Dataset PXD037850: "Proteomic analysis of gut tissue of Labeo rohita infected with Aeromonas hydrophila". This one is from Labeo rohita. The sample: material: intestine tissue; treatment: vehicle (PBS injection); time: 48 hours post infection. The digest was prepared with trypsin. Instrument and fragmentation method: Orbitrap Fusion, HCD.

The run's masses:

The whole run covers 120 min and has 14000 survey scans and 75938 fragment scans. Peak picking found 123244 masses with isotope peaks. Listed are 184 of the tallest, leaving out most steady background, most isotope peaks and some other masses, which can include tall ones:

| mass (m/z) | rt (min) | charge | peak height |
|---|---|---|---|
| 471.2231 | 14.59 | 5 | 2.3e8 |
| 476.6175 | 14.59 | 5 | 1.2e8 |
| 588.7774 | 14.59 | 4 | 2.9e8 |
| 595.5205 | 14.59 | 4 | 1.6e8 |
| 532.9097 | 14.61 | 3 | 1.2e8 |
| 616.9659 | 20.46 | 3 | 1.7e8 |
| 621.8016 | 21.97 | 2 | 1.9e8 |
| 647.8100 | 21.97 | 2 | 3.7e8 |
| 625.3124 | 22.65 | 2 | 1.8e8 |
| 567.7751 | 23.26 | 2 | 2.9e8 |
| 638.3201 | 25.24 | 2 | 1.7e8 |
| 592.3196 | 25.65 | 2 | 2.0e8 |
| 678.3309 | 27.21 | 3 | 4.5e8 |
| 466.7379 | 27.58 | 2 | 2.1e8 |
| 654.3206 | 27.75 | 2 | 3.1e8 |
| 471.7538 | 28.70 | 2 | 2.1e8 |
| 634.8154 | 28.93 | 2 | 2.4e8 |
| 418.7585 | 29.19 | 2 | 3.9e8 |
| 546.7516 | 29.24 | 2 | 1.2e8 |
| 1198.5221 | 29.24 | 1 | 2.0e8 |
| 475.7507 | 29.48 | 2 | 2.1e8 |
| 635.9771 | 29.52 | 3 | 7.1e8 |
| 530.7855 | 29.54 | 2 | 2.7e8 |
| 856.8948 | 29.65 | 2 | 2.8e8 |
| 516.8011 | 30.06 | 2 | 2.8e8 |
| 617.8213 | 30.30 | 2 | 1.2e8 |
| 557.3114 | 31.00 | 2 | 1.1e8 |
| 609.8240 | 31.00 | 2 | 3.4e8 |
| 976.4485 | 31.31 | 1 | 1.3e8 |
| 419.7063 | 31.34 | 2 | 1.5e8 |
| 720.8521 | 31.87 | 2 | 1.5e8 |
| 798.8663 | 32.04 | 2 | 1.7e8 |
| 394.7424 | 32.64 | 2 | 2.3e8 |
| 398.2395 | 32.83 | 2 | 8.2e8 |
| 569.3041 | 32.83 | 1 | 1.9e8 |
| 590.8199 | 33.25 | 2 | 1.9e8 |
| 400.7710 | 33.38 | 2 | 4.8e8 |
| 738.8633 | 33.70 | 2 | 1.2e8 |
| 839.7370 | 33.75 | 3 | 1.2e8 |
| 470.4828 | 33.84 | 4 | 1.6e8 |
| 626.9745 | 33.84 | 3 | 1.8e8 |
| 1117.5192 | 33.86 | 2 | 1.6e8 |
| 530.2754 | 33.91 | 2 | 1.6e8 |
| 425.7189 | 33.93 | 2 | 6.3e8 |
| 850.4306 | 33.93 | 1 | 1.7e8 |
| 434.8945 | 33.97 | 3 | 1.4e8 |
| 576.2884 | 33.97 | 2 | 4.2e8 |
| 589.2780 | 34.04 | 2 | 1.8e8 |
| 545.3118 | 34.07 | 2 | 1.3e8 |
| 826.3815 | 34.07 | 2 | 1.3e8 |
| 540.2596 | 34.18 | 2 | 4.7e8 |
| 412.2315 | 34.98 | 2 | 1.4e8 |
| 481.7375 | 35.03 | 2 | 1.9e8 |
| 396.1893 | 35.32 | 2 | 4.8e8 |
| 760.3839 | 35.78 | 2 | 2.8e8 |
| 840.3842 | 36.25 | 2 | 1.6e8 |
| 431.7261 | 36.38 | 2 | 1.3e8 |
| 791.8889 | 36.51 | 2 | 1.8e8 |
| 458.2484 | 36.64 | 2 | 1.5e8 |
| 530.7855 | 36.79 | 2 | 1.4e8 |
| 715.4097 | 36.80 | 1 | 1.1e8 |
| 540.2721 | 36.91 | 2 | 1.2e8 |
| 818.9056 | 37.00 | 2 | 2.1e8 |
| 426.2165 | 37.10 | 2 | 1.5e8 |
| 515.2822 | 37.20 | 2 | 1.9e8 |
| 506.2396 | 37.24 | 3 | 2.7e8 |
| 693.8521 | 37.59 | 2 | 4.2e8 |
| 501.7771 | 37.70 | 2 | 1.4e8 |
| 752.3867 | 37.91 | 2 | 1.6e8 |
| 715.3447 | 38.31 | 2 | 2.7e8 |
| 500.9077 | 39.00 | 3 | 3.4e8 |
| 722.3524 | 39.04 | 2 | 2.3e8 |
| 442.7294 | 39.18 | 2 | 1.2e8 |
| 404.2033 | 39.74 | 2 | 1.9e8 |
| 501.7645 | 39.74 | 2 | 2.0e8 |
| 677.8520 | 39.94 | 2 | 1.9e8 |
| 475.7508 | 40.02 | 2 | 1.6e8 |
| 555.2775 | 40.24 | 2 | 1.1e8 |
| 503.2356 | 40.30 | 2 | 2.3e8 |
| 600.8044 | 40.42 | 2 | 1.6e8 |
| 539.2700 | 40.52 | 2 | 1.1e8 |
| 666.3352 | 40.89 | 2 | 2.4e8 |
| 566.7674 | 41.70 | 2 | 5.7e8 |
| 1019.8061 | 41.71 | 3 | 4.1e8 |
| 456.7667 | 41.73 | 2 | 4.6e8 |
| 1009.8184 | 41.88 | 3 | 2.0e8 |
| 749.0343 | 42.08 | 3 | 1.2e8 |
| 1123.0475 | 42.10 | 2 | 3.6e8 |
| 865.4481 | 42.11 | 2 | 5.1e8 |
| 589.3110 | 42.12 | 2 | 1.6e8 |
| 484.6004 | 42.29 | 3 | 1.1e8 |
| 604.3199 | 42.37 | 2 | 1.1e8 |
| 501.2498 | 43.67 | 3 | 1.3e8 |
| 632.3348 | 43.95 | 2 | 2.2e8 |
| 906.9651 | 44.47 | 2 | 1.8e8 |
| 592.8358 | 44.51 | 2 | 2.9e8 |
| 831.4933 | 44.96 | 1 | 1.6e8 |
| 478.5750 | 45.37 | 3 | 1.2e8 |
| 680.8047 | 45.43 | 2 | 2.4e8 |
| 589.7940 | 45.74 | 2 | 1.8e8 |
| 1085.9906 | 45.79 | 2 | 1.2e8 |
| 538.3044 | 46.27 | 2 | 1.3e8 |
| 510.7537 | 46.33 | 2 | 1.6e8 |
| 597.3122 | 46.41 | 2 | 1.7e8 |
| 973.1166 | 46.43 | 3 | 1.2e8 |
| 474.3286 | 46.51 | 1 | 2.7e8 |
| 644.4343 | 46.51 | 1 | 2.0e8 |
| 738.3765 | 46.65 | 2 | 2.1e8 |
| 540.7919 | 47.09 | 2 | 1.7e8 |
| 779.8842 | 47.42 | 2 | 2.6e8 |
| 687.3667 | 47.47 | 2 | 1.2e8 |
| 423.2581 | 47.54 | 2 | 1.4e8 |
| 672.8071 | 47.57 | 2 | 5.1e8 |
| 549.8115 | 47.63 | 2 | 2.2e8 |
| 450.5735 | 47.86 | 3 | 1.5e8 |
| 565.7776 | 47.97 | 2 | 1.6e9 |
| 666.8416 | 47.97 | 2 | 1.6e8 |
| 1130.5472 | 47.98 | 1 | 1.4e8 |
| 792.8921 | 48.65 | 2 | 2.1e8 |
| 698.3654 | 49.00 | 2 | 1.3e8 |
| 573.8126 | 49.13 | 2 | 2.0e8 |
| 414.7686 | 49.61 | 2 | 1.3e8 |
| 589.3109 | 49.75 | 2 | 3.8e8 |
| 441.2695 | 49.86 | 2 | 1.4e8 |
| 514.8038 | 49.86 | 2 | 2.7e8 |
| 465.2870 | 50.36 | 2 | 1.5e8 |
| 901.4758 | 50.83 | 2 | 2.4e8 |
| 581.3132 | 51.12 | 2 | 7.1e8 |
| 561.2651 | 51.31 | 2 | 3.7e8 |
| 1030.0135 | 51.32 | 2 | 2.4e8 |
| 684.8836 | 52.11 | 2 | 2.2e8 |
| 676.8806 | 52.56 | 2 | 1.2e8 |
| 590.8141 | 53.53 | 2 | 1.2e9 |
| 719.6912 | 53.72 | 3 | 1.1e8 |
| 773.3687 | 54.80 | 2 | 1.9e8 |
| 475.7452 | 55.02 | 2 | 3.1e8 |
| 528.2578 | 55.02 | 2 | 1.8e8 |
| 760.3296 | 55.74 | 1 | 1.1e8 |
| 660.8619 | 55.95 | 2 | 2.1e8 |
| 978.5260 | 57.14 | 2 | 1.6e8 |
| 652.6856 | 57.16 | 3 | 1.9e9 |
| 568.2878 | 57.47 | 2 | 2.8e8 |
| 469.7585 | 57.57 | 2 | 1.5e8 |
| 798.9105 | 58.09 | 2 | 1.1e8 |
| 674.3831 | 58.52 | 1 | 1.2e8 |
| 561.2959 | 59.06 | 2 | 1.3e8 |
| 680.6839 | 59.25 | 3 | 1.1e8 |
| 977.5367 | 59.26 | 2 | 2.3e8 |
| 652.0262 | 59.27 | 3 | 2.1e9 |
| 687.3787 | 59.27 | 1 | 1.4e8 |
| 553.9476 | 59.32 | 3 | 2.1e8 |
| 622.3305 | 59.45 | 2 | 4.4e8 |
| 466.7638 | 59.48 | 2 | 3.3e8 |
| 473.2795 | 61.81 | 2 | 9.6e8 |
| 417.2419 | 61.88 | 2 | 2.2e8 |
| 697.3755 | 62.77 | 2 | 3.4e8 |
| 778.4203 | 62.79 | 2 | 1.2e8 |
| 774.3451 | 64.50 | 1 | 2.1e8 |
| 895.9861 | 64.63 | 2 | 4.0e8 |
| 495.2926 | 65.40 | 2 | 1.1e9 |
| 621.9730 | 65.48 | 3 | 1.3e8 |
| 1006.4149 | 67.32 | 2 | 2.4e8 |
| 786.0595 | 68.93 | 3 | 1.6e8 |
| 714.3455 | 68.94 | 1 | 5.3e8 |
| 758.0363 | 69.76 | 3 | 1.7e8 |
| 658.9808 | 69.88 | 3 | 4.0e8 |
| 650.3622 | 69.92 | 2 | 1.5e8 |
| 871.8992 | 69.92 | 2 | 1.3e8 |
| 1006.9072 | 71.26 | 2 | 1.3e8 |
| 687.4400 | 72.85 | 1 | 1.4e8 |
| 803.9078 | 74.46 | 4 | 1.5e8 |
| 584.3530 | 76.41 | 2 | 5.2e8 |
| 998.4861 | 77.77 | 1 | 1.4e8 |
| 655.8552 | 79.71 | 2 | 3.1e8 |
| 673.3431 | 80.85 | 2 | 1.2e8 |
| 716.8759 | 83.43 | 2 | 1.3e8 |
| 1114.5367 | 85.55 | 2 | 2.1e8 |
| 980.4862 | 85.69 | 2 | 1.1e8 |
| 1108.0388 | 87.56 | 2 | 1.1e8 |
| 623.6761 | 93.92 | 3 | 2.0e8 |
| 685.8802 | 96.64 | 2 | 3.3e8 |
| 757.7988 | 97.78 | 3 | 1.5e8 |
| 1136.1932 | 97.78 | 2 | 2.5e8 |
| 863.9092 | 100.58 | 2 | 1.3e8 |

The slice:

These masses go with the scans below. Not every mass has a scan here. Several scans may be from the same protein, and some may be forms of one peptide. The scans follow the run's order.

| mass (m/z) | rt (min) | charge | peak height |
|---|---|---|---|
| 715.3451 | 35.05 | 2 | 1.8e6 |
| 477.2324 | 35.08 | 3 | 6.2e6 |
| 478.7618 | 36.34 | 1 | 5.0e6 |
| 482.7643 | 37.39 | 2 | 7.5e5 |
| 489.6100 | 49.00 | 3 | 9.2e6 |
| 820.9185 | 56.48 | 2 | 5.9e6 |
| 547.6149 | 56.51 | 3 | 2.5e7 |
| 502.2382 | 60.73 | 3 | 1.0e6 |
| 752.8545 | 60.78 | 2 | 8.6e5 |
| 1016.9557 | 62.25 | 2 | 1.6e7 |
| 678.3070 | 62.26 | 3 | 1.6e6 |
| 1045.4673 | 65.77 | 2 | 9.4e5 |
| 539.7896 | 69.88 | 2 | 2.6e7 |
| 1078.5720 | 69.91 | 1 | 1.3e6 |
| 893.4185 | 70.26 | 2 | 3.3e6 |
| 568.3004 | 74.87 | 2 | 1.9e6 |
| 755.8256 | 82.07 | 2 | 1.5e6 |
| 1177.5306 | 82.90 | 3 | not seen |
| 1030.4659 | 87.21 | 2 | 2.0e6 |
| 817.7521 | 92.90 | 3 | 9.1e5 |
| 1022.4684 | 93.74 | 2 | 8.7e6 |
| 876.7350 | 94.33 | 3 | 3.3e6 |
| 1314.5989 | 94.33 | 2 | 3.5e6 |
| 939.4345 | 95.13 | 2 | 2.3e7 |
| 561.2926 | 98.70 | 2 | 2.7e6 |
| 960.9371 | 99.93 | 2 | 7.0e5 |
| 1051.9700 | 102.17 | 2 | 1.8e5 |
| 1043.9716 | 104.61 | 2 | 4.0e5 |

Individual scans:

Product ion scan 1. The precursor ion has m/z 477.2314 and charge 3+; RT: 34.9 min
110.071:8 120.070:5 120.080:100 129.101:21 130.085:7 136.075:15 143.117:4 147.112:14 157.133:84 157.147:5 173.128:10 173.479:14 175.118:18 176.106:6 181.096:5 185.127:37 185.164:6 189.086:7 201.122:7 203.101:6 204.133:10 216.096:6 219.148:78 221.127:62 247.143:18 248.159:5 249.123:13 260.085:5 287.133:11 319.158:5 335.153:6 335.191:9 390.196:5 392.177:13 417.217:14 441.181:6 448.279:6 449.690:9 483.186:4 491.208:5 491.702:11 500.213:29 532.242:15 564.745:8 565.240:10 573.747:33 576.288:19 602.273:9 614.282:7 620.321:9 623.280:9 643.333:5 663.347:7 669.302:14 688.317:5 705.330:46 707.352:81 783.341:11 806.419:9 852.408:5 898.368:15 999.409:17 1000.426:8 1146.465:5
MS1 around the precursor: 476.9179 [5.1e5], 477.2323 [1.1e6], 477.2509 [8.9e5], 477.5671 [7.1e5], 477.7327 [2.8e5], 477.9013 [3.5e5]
Suggested sequence: ALVFTDNHDNQR
Confidence: 99%
Alternative assignments: none found
Fragment ions: 110.07 -> immonium H, 120.08 -> immonium F, 157.13 -> a2, 175.12 -> y1, 185.13 -> b2, 219.15 -> int VF-CO, 221.13 -> int FT-CO, 247.14 -> int VF, 249.12 -> int FT, 335.15 -> y5²⁺, 392.18 -> y6²⁺, 417.22 -> y3, 441.18 -> y7-NH3²⁺, 449.69 -> y7²⁺, 491.21 -> y8-H2O²⁺, 491.70 -> y8-NH3²⁺, 500.21 -> y8²⁺, 532.24 -> y4, 564.75 -> y9-H2O²⁺, 565.24 -> y9-NH3²⁺, 573.75 -> y9²⁺, 614.28 -> y10-H2O²⁺, 623.28 -> y10²⁺, 669.30 -> y5, 783.34 -> y6, 898.37 -> y7, 999.41 -> y8

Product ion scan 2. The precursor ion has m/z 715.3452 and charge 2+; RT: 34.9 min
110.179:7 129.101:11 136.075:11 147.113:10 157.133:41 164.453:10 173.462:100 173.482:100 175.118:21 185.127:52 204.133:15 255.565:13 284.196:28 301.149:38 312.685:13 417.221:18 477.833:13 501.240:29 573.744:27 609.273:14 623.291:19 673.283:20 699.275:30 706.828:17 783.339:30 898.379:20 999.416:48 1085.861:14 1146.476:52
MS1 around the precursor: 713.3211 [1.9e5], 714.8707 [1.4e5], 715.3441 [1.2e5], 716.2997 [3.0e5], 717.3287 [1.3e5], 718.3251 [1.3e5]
Same neutral mass as scan 1, in a different charge state and at about the same time. The peaks in common include scan 1's b2, y1, y3, y6, y7, y8, y9²⁺ and y10²⁺.
Suggested sequence: ALVFTDNHDNQR
Confidence: 99%
Alternative assignments: none found
Fragment ions: 157.13 -> a2, 175.12 -> y1, 185.13 -> b2, 284.20 -> b3, 417.22 -> y3, 573.74 -> y9²⁺, 623.29 -> y10²⁺, 706.83 -> p-NH3²⁺, 783.34 -> y6, 898.38 -> y7, 999.42 -> y8, 1146.48 -> y9

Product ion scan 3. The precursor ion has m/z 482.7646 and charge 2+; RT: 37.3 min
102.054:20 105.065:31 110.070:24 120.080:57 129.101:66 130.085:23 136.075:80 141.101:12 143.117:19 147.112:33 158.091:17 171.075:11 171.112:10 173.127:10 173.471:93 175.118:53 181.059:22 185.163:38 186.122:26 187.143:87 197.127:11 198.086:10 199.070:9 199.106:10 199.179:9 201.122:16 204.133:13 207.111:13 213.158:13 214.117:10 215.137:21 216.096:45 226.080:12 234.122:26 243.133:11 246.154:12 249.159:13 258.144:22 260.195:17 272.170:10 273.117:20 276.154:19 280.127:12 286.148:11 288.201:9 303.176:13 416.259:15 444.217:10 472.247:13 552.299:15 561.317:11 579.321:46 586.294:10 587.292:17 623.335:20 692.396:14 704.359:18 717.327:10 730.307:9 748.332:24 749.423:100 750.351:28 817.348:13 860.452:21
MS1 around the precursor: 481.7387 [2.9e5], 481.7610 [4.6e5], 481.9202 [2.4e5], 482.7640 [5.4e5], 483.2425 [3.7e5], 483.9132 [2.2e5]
Suggested sequence: SQGLYIQR
Confidence: 99%
Alternative assignments: none found
Fragment ions: 136.08 -> immonium Y, 158.09 -> y1-NH3, 175.12 -> y1, 198.09 -> b2-H2O, 199.07 -> b2-NH3, 216.10 -> b2, 273.12 -> b3, 286.15 -> y2-NH3, 303.18 -> y2, 416.26 -> y3, 579.32 -> y4, 749.42 -> y6, 860.45 -> y7-NH3

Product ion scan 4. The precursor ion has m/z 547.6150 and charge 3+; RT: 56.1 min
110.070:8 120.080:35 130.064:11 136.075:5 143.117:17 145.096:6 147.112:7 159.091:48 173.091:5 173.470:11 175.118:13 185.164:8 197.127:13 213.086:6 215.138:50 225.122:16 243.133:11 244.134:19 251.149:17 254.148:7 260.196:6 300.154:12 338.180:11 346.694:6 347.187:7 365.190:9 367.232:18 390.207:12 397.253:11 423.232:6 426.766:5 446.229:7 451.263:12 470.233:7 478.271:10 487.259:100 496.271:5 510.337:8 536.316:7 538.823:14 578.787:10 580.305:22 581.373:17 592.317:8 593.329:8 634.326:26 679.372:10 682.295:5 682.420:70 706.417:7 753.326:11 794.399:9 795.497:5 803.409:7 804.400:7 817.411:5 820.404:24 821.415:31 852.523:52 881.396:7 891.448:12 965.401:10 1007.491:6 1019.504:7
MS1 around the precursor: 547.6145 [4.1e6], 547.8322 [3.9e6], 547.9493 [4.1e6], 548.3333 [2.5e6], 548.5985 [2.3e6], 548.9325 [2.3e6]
Suggested sequence: LHNLNTQWFPSGAR
Confidence: 99%
Alternative assignments: none found
Fragment ions: 110.07 -> immonium H, 120.08 -> immonium F, 159.09 -> immonium W, 175.12 -> y1, 244.13 -> y5²⁺, 251.15 -> b2, 338.18 -> b6-H2O²⁺, 347.19 -> b6²⁺, 365.19 -> b3, 390.21 -> y4, 470.23 -> y5-NH3, 478.27 -> b4, 487.26 -> y5, 592.32 -> b5, 634.33 -> y6, 803.41 -> b7-H2O, 804.40 -> b7-NH3, 820.40 -> y7, 821.42 -> b7, 1007.49 -> b8

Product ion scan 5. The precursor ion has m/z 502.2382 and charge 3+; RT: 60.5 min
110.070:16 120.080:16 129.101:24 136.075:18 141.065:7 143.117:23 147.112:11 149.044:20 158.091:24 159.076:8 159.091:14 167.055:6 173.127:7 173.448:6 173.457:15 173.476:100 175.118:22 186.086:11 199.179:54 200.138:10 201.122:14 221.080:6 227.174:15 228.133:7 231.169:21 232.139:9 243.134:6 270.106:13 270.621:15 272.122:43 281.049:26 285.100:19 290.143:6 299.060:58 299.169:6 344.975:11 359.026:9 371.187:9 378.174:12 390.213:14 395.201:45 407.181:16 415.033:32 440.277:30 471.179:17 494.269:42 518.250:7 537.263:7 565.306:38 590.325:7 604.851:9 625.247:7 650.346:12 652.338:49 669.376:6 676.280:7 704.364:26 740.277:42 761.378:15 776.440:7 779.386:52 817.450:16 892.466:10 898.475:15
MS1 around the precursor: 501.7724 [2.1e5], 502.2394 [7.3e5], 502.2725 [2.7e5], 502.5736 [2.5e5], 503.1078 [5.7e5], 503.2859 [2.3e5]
Suggested sequence: HM(ox)WPGDLSAVYGR
Confidence: 99%
Alternative assignments: none found
Fragment ions: 110.07 -> immonium H, 136.08 -> immonium Y, 158.09 -> y1-NH3, 159.09 -> immonium W, 175.12 -> y1, 232.14 -> y2, 270.11 -> int PGD, 285.10 -> b2, 378.17 -> y3-NH3, 395.20 -> y3, 407.18 -> b3-CH4SO, 471.18 -> b3, 494.27 -> y4, 565.31 -> y5, 625.25 -> b5, 652.34 -> y6, 676.28 -> b6-CH4SO, 740.28 -> b6

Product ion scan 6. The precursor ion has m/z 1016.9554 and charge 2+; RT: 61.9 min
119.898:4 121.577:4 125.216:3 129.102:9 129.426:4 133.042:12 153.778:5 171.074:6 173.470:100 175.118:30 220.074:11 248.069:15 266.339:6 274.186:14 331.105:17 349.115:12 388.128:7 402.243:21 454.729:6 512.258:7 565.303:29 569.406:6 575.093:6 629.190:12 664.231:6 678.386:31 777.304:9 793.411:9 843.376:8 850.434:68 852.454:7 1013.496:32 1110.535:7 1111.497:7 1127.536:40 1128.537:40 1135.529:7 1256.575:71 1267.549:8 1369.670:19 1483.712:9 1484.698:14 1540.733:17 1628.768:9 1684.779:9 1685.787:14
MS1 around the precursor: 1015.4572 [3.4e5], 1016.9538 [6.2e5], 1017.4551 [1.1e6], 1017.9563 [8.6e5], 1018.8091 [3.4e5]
Suggested sequence: C(cam)STGSGNIENYGDIYQVR
Confidence: 99%
Alternative assignments: none found
Fragment ions: 133.04 -> a1, 175.12 -> y1, 220.07 -> a2, 248.07 -> b2, 274.19 -> y2, 331.11 -> b3-H2O, 349.12 -> b3, 388.13 -> b4-H2O, 402.24 -> y3, 565.30 -> y4, 664.23 -> b7, 678.39 -> y5, 777.30 -> b8, 793.41 -> y6, 850.43 -> y7, 1013.50 -> y8, 1127.54 -> y9, 1128.54 -> y9 M+1, 1256.58 -> y10, 1369.67 -> y11, 1483.71 -> y12, 1540.73 -> y13, 1684.78 -> y15, 1685.79 -> y15 M+1

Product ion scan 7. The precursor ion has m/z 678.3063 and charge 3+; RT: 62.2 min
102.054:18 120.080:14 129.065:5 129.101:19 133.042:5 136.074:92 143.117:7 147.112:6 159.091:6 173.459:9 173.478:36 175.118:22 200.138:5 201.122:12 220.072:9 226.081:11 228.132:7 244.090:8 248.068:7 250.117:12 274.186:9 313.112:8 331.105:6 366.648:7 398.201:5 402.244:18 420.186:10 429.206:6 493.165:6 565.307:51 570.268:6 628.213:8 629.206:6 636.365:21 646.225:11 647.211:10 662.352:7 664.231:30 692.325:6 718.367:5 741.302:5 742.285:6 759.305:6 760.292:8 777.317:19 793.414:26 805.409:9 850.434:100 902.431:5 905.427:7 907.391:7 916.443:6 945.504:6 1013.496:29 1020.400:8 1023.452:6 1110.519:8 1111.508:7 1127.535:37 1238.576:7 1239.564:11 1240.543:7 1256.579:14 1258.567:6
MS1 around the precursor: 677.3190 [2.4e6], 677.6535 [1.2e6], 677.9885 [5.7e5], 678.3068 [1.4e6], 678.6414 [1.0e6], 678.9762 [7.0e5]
Same neutral mass as scan 6, in a different charge state and at about the same time. Recurring here: scan 6's y2, y3, y4, y6, y7, y8, y9 and y10.
Suggested sequence: C(cam)STGSGNIENYGDIYQVR
Confidence: 99%
Alternative assignments: none found
Fragment ions: 102.05 -> immonium E, 133.04 -> a1, 136.07 -> immonium Y, 175.12 -> y1, 200.14 -> int NI-CO, 220.07 -> a2, 226.08 -> int EN-H2O, 228.13 -> int NI, 244.09 -> int EN, 248.07 -> b2, 274.19 -> y2, 331.11 -> b3-H2O, 402.24 -> y3, 493.17 -> b5, 565.31 -> y4, 646.23 -> b7-H2O, 647.21 -> b7-NH3, 664.23 -> b7, 759.31 -> b8-H2O, 760.29 -> b8-NH3, 777.32 -> b8, 793.41 -> y6, 850.43 -> y7, 1013.50 -> y8, 1020.40 -> b10, 1110.52 -> y9-NH3, 1127.54 -> y9, 1238.58 -> y10-H2O, 1239.56 -> y10-NH3, 1256.58 -> y10

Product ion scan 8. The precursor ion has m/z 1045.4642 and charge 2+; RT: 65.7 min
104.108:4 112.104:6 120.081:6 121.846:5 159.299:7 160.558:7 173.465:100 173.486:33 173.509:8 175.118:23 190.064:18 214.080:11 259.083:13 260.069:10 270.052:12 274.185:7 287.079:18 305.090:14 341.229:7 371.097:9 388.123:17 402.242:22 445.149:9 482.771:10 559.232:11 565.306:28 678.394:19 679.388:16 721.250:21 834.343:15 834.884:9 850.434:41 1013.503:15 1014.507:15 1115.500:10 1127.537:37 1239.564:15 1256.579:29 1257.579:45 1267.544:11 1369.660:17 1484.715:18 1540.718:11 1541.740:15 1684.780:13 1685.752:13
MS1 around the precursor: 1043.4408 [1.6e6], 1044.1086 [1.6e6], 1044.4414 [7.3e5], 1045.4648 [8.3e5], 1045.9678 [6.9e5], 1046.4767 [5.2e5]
Relative to scan 7, the neutral mass is about 57.02 Da heavier. Recurring here: that scan's y1, y2, y3, y4, y7, y8, y9 and y10. Shifted by that mass: scan 7's b2 to 305.09, b7 to 721.25, b8 to 834.34.
Suggested sequence: (cam)-C(cam)STGSGNIENYGDIYQVR
Confidence: 75%
Alternative assignments: none of these [25%]
Fragment ions: 175.12 -> y1, 190.06 -> a1, 274.19 -> y2, 287.08 -> b2-H2O, 305.09 -> b2, 388.12 -> b3-H2O, 402.24 -> y3, 445.15 -> b4-H2O, 565.31 -> y4, 678.39 -> y5, 721.25 -> b7, 834.34 -> b8, 850.43 -> y7, 1013.50 -> y8, 1014.51 -> y8 M+1, 1127.54 -> y9, 1239.56 -> y10-NH3, 1256.58 -> y10, 1257.58 -> y10 M+1, 1369.66 -> y11, 1540.72 -> y13, 1684.78 -> y15

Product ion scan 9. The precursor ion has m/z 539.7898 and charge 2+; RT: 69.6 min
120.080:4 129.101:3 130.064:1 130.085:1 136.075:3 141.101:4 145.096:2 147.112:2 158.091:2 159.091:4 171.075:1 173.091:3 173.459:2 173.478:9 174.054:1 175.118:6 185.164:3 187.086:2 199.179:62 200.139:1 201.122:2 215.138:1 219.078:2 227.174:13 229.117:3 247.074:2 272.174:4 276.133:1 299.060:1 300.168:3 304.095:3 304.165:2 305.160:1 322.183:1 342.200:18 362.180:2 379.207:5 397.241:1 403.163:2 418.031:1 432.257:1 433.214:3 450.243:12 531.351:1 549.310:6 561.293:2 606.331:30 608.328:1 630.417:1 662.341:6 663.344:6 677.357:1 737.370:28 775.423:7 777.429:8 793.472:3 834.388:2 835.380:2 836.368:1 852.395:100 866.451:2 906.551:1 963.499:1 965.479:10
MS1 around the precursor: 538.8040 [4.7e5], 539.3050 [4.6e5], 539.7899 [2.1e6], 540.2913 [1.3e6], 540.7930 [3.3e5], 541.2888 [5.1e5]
Suggested sequence: LIDMGVAGFR
Confidence: 99%
Alternative assignments: none found
Fragment ions: 120.08 -> immonium F, 158.09 -> y1-NH3, 175.12 -> y1, 199.18 -> a2, 201.12 -> int ID-CO, 219.08 -> int DM-CO, 227.17 -> b2, 229.12 -> int ID, 247.07 -> int DM, 276.13 -> int AGF, 304.10 -> int DMG, 305.16 -> y2-NH3, 322.18 -> y2, 342.20 -> b3, 362.18 -> y3-NH3, 379.21 -> y3, 403.16 -> int DMGV, 433.21 -> y4-NH3, 450.24 -> y4, 549.31 -> y5, 606.33 -> y6, 737.37 -> y7, 834.39 -> y8-H2O, 852.40 -> y8, 965.48 -> y9

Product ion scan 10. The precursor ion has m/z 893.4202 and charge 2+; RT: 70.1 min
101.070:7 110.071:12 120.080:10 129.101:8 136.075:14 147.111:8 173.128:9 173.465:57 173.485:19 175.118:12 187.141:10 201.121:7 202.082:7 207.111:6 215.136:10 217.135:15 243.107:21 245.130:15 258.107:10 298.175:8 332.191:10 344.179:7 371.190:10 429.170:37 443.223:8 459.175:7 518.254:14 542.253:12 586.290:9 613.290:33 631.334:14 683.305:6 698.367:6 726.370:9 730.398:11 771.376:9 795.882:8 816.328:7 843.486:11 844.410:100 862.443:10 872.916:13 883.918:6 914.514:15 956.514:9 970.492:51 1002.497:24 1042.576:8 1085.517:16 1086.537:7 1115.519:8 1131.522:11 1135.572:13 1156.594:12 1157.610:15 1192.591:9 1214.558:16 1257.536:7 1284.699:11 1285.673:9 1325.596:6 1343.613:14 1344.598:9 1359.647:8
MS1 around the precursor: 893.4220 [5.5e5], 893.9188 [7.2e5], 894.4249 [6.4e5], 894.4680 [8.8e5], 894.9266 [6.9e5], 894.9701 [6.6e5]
Suggested sequence: ISNQEEDPFIAIHADS
Confidence: 99%
Alternative assignments: none found
Fragment ions: 101.07 -> immonium Q, 110.07 -> immonium H, 120.08 -> immonium F, 173.13 -> a2, 201.12 -> b2, 332.19 -> int FIA, 429.17 -> y4, 443.22 -> b4, 542.25 -> y5, 613.29 -> y6, 726.37 -> y7, 816.33 -> b7, 970.49 -> y9, 1085.52 -> y10, 1214.56 -> y11, 1325.60 -> y12-H2O, 1343.61 -> y12

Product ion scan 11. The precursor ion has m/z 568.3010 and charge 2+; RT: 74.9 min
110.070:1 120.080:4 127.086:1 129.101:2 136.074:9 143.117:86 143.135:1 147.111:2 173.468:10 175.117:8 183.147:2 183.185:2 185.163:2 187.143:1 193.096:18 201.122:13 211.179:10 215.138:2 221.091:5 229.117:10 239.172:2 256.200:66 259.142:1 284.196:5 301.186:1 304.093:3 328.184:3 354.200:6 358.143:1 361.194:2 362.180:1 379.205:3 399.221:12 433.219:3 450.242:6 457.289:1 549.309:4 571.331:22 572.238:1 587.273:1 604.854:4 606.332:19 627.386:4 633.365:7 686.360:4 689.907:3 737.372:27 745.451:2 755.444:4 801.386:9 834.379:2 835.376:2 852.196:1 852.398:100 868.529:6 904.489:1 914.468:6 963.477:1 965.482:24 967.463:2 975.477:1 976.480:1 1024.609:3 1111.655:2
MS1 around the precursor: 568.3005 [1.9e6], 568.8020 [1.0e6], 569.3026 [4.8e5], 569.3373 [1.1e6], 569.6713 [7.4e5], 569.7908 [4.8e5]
Compared with scan 9, the neutral mass is about 57.02 Da heavier. Recurring here: scan 9's y1, y3, y4, y5, y6, y7, y8 and y9. Shifted by that mass: scan 9's b2 to 284.20, b3 to 399.22.
Suggested sequence: (cam)-LIDMGVAGFR
Confidence: 85%
Alternative assignments: none of these [15%]
Fragment ions: 120.08 -> immonium F, 143.12 -> a1, 175.12 -> y1, 201.12 -> int ID-CO, 229.12 -> int ID, 256.20 -> a2, 284.20 -> b2, 304.09 -> int DMG, 361.19 -> y3-H2O, 362.18 -> y3-NH3, 379.21 -> y3, 399.22 -> b3, 433.22 -> y4-NH3, 450.24 -> y4, 549.31 -> y5, 606.33 -> y6, 737.37 -> y7, 834.38 -> y8-H2O, 835.38 -> y8-NH3, 852.40 -> y8, 965.48 -> y9

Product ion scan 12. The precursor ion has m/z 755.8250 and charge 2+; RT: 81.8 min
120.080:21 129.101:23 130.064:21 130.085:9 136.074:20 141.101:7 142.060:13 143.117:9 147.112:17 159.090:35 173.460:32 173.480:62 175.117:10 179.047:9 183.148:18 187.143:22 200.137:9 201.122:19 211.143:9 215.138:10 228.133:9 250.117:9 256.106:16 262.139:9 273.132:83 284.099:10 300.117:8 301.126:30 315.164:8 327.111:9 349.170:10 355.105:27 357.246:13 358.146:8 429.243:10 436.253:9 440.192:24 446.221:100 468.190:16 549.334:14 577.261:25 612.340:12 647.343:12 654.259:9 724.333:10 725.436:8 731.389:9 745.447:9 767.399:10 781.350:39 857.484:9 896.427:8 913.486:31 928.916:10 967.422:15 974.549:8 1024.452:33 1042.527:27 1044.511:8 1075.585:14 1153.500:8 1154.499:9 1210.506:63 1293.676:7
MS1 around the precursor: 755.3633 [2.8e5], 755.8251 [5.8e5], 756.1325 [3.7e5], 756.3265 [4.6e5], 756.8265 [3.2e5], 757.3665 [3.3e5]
Suggested sequence: NWGEGWGFMPSDK
Confidence: 99%
Alternative assignments: none found
Fragment ions: 120.08 -> immonium F, 129.10 -> y1-H2O, 130.09 -> y1-NH3, 147.11 -> y1, 159.09 -> immonium W, 262.14 -> y2, 273.13 -> a2, 284.10 -> b2-NH3, 300.12 -> int PSD, 301.13 -> b2, 349.17 -> y3, 358.15 -> b3, 446.22 -> y4, 577.26 -> y5, 724.33 -> y6, 781.35 -> y7, 967.42 -> y8, 1024.45 -> y9, 1153.50 -> y10, 1154.50 -> y10 M+1, 1210.51 -> y11

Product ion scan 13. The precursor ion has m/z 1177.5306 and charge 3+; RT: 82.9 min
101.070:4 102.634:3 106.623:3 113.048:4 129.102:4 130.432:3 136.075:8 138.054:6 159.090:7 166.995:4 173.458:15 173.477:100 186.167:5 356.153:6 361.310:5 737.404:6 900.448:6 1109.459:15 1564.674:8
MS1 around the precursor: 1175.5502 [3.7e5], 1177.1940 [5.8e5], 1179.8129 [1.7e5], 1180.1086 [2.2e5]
Suggested sequence: none found

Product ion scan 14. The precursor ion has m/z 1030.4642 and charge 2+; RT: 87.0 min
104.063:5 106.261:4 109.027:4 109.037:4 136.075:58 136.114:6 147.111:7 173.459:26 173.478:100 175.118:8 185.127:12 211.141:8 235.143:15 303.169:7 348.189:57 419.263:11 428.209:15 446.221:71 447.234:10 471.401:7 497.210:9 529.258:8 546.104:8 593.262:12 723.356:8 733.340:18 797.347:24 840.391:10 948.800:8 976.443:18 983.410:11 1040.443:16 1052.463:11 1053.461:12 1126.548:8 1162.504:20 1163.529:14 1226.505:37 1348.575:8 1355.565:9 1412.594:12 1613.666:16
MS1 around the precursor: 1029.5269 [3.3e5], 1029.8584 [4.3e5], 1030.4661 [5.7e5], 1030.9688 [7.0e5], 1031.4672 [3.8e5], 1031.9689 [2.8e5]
Suggested sequence: LAYVSNWGEGWGFM(ox)PSDK
Confidence: 99%
Alternative assignments: none found
Fragment ions: 136.08 -> immonium Y, 147.11 -> y1, 185.13 -> b2, 348.19 -> b3, 428.21 -> y4-H2O, 446.22 -> y4, 529.26 -> y5-CH4SO, 593.26 -> y5, 797.35 -> y7, 976.44 -> y9-CH4SO, 983.41 -> y8, 1040.44 -> y9, 1162.50 -> y11-CH4SO, 1226.51 -> y11, 1412.59 -> y12, 1613.67 -> y14

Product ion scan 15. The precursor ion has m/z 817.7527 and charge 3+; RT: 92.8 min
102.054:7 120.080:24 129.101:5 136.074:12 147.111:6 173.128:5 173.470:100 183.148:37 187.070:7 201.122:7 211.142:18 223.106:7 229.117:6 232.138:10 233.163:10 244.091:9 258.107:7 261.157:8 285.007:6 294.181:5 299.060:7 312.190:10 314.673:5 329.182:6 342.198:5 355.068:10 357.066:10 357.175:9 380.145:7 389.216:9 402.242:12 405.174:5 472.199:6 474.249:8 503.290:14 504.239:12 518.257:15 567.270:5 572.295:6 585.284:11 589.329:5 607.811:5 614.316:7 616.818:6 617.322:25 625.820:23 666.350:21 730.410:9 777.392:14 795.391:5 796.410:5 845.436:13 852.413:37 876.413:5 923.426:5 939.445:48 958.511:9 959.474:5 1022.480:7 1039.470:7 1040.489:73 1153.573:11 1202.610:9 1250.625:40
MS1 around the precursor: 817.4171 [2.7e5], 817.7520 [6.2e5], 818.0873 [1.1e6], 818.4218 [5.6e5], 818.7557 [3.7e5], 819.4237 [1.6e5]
Suggested sequence: IFQEVIDLGGEPITSGEYTGLGR
Confidence: 50%
Alternative assignments: IFQEVIDLGGEPITSGEYTGIGR [50%]
Fragment ions (best match): 102.05 -> immonium E, 120.08 -> immonium F, 136.07 -> immonium Y, 183.15 -> int PI-CO, 187.07 -> int GE, 201.12 -> int EV-CO, 211.14 -> int PI, 229.12 -> int EV, 232.14 -> y2, 233.16 -> a2, 244.09 -> int GGE, 258.11 -> int QE, 261.16 -> b2, 294.18 -> int PIT-H2O, 312.19 -> int PIT, 342.20 -> int EVI, 357.18 -> int QEV, 389.22 -> b3, 402.24 -> y4, 405.17 -> int FQE, 503.29 -> y5, 504.24 -> int FQEV, 518.26 -> b4, 585.28 -> int PITSGE, 589.33 -> a5, 617.32 -> b5, 625.82 -> y12²⁺, 666.35 -> y6, 730.41 -> b6, 795.39 -> y7, 845.44 -> b7, 852.41 -> y8, 939.45 -> y9, 958.51 -> b8, 1022.48 -> y10-H2O, 1040.49 -> y10, 1153.57 -> y11, 1250.63 -> y12

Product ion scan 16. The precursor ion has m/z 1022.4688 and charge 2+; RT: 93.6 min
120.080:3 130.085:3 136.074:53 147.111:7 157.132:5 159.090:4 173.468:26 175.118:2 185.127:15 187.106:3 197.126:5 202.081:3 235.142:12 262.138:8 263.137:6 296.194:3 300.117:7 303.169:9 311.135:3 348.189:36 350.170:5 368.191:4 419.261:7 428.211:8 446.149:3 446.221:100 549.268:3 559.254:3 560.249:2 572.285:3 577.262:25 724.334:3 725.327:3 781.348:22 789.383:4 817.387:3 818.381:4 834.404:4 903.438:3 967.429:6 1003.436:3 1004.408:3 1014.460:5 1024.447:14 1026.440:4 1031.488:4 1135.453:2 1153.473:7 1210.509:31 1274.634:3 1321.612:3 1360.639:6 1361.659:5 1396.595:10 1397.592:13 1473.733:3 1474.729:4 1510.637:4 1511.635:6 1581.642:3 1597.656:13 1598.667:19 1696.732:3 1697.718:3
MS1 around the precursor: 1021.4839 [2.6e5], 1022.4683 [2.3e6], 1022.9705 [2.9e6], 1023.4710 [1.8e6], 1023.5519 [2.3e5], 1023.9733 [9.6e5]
Against scan 14, this peptide measures about 15.99 Da lighter. Shared peaks include that scan's b2, b3, y1 and y4. Shifted by that mass: scan 14's y5 to 577.26, y7 to 781.35, y8 to 967.43, y9 to 1024.45, y11 to 1210.51.
Suggested sequence: LAYVSNWGEGWGFMPSDK
Confidence: 99%
Alternative assignments: none found
Fragment ions: 120.08 -> immonium F, 130.09 -> y1-NH3, 136.07 -> immonium Y, 147.11 -> y1, 157.13 -> a2, 159.09 -> immonium W, 185.13 -> b2, 187.11 -> int VS, 202.08 -> int SN, 235.14 -> int YV-CO, 262.14 -> y2, 263.14 -> int YV, 300.12 -> int PSD, 348.19 -> b3, 350.17 -> int YVS, 428.21 -> y4-H2O, 446.22 -> y4, 559.25 -> y5-H2O, 577.26 -> y5, 724.33 -> y6, 781.35 -> y7, 817.39 -> b7-NH3, 834.40 -> b7, 967.43 -> y8, 1003.44 -> b9-NH3, 1024.45 -> y9, 1210.51 -> y11, 1396.60 -> y12, 1397.59 -> y12 M+1, 1510.64 -> y13, 1511.64 -> y13 M+1, 1597.66 -> y14, 1598.67 -> y14 M+1, 1696.73 -> y15

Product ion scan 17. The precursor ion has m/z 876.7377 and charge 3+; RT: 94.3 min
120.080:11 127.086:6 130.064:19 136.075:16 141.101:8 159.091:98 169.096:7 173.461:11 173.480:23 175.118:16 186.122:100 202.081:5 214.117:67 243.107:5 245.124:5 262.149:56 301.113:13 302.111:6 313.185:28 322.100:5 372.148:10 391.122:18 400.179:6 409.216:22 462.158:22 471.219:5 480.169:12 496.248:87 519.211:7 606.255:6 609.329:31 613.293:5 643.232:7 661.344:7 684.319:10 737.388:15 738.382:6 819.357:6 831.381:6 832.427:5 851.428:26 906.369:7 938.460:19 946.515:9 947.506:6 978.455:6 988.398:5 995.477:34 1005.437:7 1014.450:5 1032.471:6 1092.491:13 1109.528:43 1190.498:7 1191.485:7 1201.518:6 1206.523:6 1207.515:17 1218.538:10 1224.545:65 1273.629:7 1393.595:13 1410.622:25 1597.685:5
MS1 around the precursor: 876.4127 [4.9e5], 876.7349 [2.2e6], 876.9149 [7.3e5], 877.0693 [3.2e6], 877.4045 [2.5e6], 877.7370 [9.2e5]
Suggested sequence: NVVN(deam)GQAFSNWWDNGSNQISFSR
Confidence: 95%
Alternative assignments: none found
Fragment ions: 120.08 -> immonium F, 159.09 -> immonium W, 175.12 -> y1, 186.12 -> a2, 202.08 -> int SN, 214.12 -> b2, 243.11 -> int NQ, 245.12 -> y2-NH3, 262.15 -> y2, 301.11 -> int N(deam)GQ, 302.11 -> int WD, 313.19 -> b3, 372.15 -> int N(deam)GQA, 400.18 -> int VN(deam)GQ, 409.22 -> y3, 496.25 -> y4, 609.33 -> y5, 613.29 -> b6, 684.32 -> b7, 737.39 -> y6, 831.38 -> b8, 851.43 -> y7, 938.46 -> y8, 978.46 -> y9-NH3, 995.48 -> y9, 1014.45 -> b10-H2O, 1032.47 -> b10, 1092.49 -> y10-NH3, 1109.53 -> y10, 1201.52 -> b11-NH3, 1206.52 -> y11-H2O, 1207.52 -> y11-NH3, 1218.54 -> b11, 1224.55 -> y11, 1393.60 -> y12-NH3, 1410.62 -> y12

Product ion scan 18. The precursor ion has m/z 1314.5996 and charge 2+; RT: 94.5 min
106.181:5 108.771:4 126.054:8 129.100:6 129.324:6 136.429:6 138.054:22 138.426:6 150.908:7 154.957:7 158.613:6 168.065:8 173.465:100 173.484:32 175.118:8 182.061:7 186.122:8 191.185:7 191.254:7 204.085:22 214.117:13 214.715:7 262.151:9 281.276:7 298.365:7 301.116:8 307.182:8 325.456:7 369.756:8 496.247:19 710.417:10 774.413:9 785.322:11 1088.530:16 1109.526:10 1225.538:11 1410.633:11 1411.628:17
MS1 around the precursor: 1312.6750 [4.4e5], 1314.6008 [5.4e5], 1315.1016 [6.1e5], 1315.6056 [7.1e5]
The same neutral mass as scan 17, in a different charge state and at about the same time. Recurring here: that scan's b2, y1, y2, y4, y10 and y12.
Suggested sequence: NVVN(deam)GQAFSNWWDNGSNQISFSR
Confidence: 55%
Alternative assignments: NVVNGQAFSNWWDN(deam)GSNQISFSR [15%]; NVVNGQAFSN(deam)WWDNGSNQISFSR [10%]; NVVNGQAFSNWWDNGSN(deam)QISFSR [5%]; none of these [15%]
Fragment ions (best match): 175.12 -> y1, 186.12 -> a2, 214.12 -> b2, 262.15 -> y2, 496.25 -> y4, 1109.53 -> y10, 1410.63 -> y12, 1411.63 -> y12 M+1

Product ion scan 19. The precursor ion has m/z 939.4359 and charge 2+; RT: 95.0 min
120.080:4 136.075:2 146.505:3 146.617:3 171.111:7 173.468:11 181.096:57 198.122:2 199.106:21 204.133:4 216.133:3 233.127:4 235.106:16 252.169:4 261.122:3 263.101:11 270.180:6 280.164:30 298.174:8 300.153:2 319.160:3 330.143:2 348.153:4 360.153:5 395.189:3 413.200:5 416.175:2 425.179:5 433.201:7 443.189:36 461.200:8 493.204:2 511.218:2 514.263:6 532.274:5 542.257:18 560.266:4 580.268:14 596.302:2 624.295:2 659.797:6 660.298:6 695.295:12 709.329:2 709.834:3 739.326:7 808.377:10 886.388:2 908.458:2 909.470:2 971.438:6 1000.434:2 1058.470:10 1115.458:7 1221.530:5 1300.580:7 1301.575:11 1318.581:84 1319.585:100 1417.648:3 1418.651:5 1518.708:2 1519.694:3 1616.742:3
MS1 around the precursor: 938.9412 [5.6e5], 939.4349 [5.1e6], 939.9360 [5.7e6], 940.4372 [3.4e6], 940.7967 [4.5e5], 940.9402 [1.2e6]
Suggested sequence: DFPTVPYSYLDFNDGK
Confidence: 99%
Alternative assignments: none found
Fragment ions: 120.08 -> immonium F, 136.08 -> immonium Y, 171.11 -> int PT-CO, 181.10 -> int PT-H2O, 199.11 -> int PT, 204.13 -> y2, 233.13 -> int PY-CO, 235.11 -> a2, 261.12 -> int PY, 263.10 -> b2, 280.16 -> int PTV-H2O, 298.17 -> int PTV, 319.16 -> y3, 330.14 -> int PYS-H2O, 348.15 -> int PYS, 360.15 -> b3, 416.18 -> y4-NH3, 433.20 -> y4, 443.19 -> b4-H2O, 461.20 -> b4, 511.22 -> int PYSY, 532.27 -> a5, 542.26 -> b5-H2O, 560.27 -> b5, 580.27 -> y5, 624.30 -> int PYSYL, 659.80 -> y11²⁺, 660.30 -> y11²⁺ M+1, 695.30 -> y6, 709.33 -> y12²⁺, 709.83 -> y12²⁺ M+1, 739.33 -> int PYSYLD, 808.38 -> y7, 971.44 -> y8, 1058.47 -> y9, 1221.53 -> y10, 1300.58 -> y11-H2O, 1318.58 -> y11, 1319.59 -> y11 M+1, 1417.65 -> y12, 1418.65 -> y12 M+1, 1518.71 -> y13

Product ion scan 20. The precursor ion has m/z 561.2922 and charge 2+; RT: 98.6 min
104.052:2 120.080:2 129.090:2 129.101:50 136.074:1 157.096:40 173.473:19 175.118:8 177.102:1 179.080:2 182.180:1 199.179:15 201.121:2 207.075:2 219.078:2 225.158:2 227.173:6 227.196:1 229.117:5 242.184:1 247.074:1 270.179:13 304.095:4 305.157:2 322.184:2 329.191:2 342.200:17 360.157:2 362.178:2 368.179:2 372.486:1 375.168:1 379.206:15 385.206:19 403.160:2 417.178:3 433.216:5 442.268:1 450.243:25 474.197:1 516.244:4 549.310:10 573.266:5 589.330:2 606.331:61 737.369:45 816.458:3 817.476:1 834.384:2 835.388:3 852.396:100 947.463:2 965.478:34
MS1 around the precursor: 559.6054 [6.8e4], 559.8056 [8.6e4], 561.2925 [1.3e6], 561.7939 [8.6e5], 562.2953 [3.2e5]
Compared with scan 11, this peptide measures about 14.02 Da lighter. Shared peaks include scan 11's y1, y3, y4, y5, y6, y7, y8 and y9. Shifted by that mass: that scan's b2 to 270.18, b3 to 385.21.
Suggested sequence: (carb)-LIDMGVAGFR
Confidence: 90%
Alternative assignments: none found
Fragment ions: 104.05 -> immonium M, 120.08 -> immonium F, 129.10 -> a1, 157.10 -> b1, 175.12 -> y1, 201.12 -> int ID-CO, 219.08 -> int DM-CO, 229.12 -> int ID, 242.18 -> a2, 247.07 -> int DM, 270.18 -> b2, 304.10 -> int DMG, 305.16 -> y2-NH3, 322.18 -> y2, 360.16 -> int IDM, 362.18 -> y3-NH3, 379.21 -> y3, 385.21 -> b3, 403.16 -> int DMGV, 417.18 -> int IDMG, 433.22 -> y4-NH3, 450.24 -> y4, 516.24 -> b4, 549.31 -> y5, 573.27 -> b5, 606.33 -> y6, 737.37 -> y7, 834.38 -> y8-H2O, 852.40 -> y8, 947.46 -> b9, 965.48 -> y9

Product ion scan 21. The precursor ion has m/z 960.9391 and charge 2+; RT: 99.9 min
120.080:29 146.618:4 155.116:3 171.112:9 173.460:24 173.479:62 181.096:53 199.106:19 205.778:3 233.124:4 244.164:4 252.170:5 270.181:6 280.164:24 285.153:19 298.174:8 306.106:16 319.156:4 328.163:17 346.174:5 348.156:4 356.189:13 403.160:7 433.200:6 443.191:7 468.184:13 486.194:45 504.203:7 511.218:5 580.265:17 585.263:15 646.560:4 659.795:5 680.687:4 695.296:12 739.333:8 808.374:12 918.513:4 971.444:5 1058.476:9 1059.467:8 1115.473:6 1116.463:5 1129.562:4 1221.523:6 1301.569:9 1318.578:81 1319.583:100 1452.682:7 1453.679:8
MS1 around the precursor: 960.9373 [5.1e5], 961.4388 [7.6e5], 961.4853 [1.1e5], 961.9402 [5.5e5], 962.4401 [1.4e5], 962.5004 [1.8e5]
Relative to scan 19, this peptide measures about 43.01 Da heavier. Recurring here: that scan's y5, y6, y7, y8, y9, y10, y11 and y11²⁺. Moved by the same mass: that scan's b2 to 306.11, b3 to 403.16, b4 to 504.20.
Suggested sequence: (carb)-DFPTVPYSYLDFNDGK
Confidence: 85%
Alternative assignments: none of these [15%]
Fragment ions: 120.08 -> immonium F, 280.16 -> int PTV-H2O, 298.17 -> int PTV, 306.11 -> b2, 319.16 -> y3, 328.16 -> int FPT-H2O, 346.17 -> int FPT, 403.16 -> b3, 433.20 -> y4, 486.19 -> b4-H2O, 504.20 -> b4, 511.22 -> int PYSY, 580.27 -> y5, 585.26 -> b5-H2O, 659.80 -> y11²⁺, 695.30 -> y6, 808.37 -> y7, 971.44 -> y8, 1058.48 -> y9, 1221.52 -> y10, 1301.57 -> y11-NH3, 1318.58 -> y11, 1319.58 -> y11 M+1

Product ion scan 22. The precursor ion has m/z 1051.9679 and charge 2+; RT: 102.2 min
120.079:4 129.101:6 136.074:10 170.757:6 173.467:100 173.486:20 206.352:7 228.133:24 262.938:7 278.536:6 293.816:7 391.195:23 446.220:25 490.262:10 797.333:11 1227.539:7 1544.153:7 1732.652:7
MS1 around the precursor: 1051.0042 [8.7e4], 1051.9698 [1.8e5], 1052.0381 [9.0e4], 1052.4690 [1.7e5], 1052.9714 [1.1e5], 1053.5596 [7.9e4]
Suggested sequence: (carb)-LAYVSNWGEGWGFM(ox)PSDK
Confidence: 30%
Alternative assignments: none of these [70%]
Fragment ions: 120.08 -> immonium F, 129.10 -> a1, 136.07 -> immonium Y, 228.13 -> b2, 391.20 -> b3, 446.22 -> y4, 490.26 -> b4

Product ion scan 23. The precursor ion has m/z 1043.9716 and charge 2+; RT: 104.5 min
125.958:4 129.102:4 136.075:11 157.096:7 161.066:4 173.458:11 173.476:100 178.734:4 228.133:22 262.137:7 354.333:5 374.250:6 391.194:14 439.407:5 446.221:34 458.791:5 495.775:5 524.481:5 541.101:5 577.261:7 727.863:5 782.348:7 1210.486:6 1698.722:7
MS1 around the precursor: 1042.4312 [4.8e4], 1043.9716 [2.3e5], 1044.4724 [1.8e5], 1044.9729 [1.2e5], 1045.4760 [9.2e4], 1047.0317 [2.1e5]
Suggested sequence: (carb)-LAYVSNWGEGWGFMPSDK
Confidence: 40%
Alternative assignments: none of these [60%]
Fragment ions: 129.10 -> a1, 136.08 -> immonium Y, 157.10 -> b1, 228.13 -> b2, 262.14 -> y2, 391.19 -> b3, 446.22 -> y4, 577.26 -> y5

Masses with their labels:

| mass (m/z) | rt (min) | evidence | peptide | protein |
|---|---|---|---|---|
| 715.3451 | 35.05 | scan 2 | ALVFTDNHDNQR | a variant or close relative of Alpha-amylase (A0ABQ8MX98) |
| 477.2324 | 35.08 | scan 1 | ALVFTDNHDNQR | a variant or close relative of Alpha-amylase (A0ABQ8MX98) |
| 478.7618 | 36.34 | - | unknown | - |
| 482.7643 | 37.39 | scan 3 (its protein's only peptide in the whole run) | SQGLYIQR | Tumor necrosis factor receptor superfamily member 14-like protein (A0A498NDV8) (rests on one peptide) |
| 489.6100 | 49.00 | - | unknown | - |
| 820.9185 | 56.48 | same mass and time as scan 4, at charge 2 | LHNLNTQWFPSGAR | Alpha-amylase (A0ABQ8MX98) |
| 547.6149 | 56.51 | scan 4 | LHNLNTQWFPSGAR | Alpha-amylase (A0ABQ8MX98) |
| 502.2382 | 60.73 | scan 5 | HM(ox)WPGDLSAVYGR | Alpha-amylase (A0ABQ8MX98) |
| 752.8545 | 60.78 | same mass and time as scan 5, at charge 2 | HM(ox)WPGDLSAVYGR | Alpha-amylase (A0ABQ8MX98) |
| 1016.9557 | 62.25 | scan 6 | C(cam)STGSGNIENYGDIYQVR | Alpha-amylase (A0ABQ8MX98) |
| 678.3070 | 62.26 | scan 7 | C(cam)STGSGNIENYGDIYQVR | Alpha-amylase (A0ABQ8MX98) |
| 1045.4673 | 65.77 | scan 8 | (cam)-C(cam)STGSGNIENYGDIYQVR (uncertain) | Alpha-amylase (A0ABQ8MX98), if the peptide is right |
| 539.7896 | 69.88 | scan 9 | LIDMGVAGFR | Alpha-amylase (A0ABQ8MX98) |
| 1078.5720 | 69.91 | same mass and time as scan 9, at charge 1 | LIDMGVAGFR | Alpha-amylase (A0ABQ8MX98) |
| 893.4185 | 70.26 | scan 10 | ISNQEEDPFIAIHADS | a variant or close relative of Alpha-amylase (A0ABQ8MX98) |
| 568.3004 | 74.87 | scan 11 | (cam)-LIDMGVAGFR | Alpha-amylase (A0ABQ8MX98) |
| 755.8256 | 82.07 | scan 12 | NWGEGWGFMPSDK | Alpha-amylase (A0ABQ8MX98) |
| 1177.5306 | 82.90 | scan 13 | unknown | - |
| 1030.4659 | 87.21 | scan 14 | LAYVSNWGEGWGFM(ox)PSDK | Alpha-amylase (A0ABQ8MX98) |
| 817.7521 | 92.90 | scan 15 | IFQEVIDLGGEPITSGEYTGLGR (I or L uncertain) | Alpha-amylase (A0ABQ8MX98) |
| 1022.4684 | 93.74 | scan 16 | LAYVSNWGEGWGFMPSDK | Alpha-amylase (A0ABQ8MX98) |
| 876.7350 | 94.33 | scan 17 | NVVN(deam)GQAFSNWWDNGSNQISFSR | Alpha-amylase (A0ABQ8MX98) |
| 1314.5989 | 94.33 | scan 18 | NVVN(deam)GQAFSNWWDNGSNQISFSR (uncertain) | Alpha-amylase (A0ABQ8MX98) |
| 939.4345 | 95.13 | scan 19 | DFPTVPYSYLDFNDGK | Alpha-amylase (A0ABQ8MX98) |
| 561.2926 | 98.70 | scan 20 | (carb)-LIDMGVAGFR | Alpha-amylase (A0ABQ8MX98) |
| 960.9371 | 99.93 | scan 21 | (carb)-DFPTVPYSYLDFNDGK | Alpha-amylase (A0ABQ8MX98) |
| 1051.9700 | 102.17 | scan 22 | (carb)-LAYVSNWGEGWGFM(ox)PSDK (only a guess) | Alpha-amylase (A0ABQ8MX98), if the peptide is right |
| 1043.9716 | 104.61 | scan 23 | (carb)-LAYVSNWGEGWGFMPSDK (only a guess) | Alpha-amylase (A0ABQ8MX98), if the peptide is right |

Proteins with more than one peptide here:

- Scans 1, 2, 4, 5, 6, 7, 9, 10, 11, 12, 14, 15, 16, 17, 18, 19, 20 and 21: 11 peptides of Alpha-amylase (H4Q32_003947, A0ABQ8MX98) or of its close relatives. Scans 8, 22 and 23 may belong here too.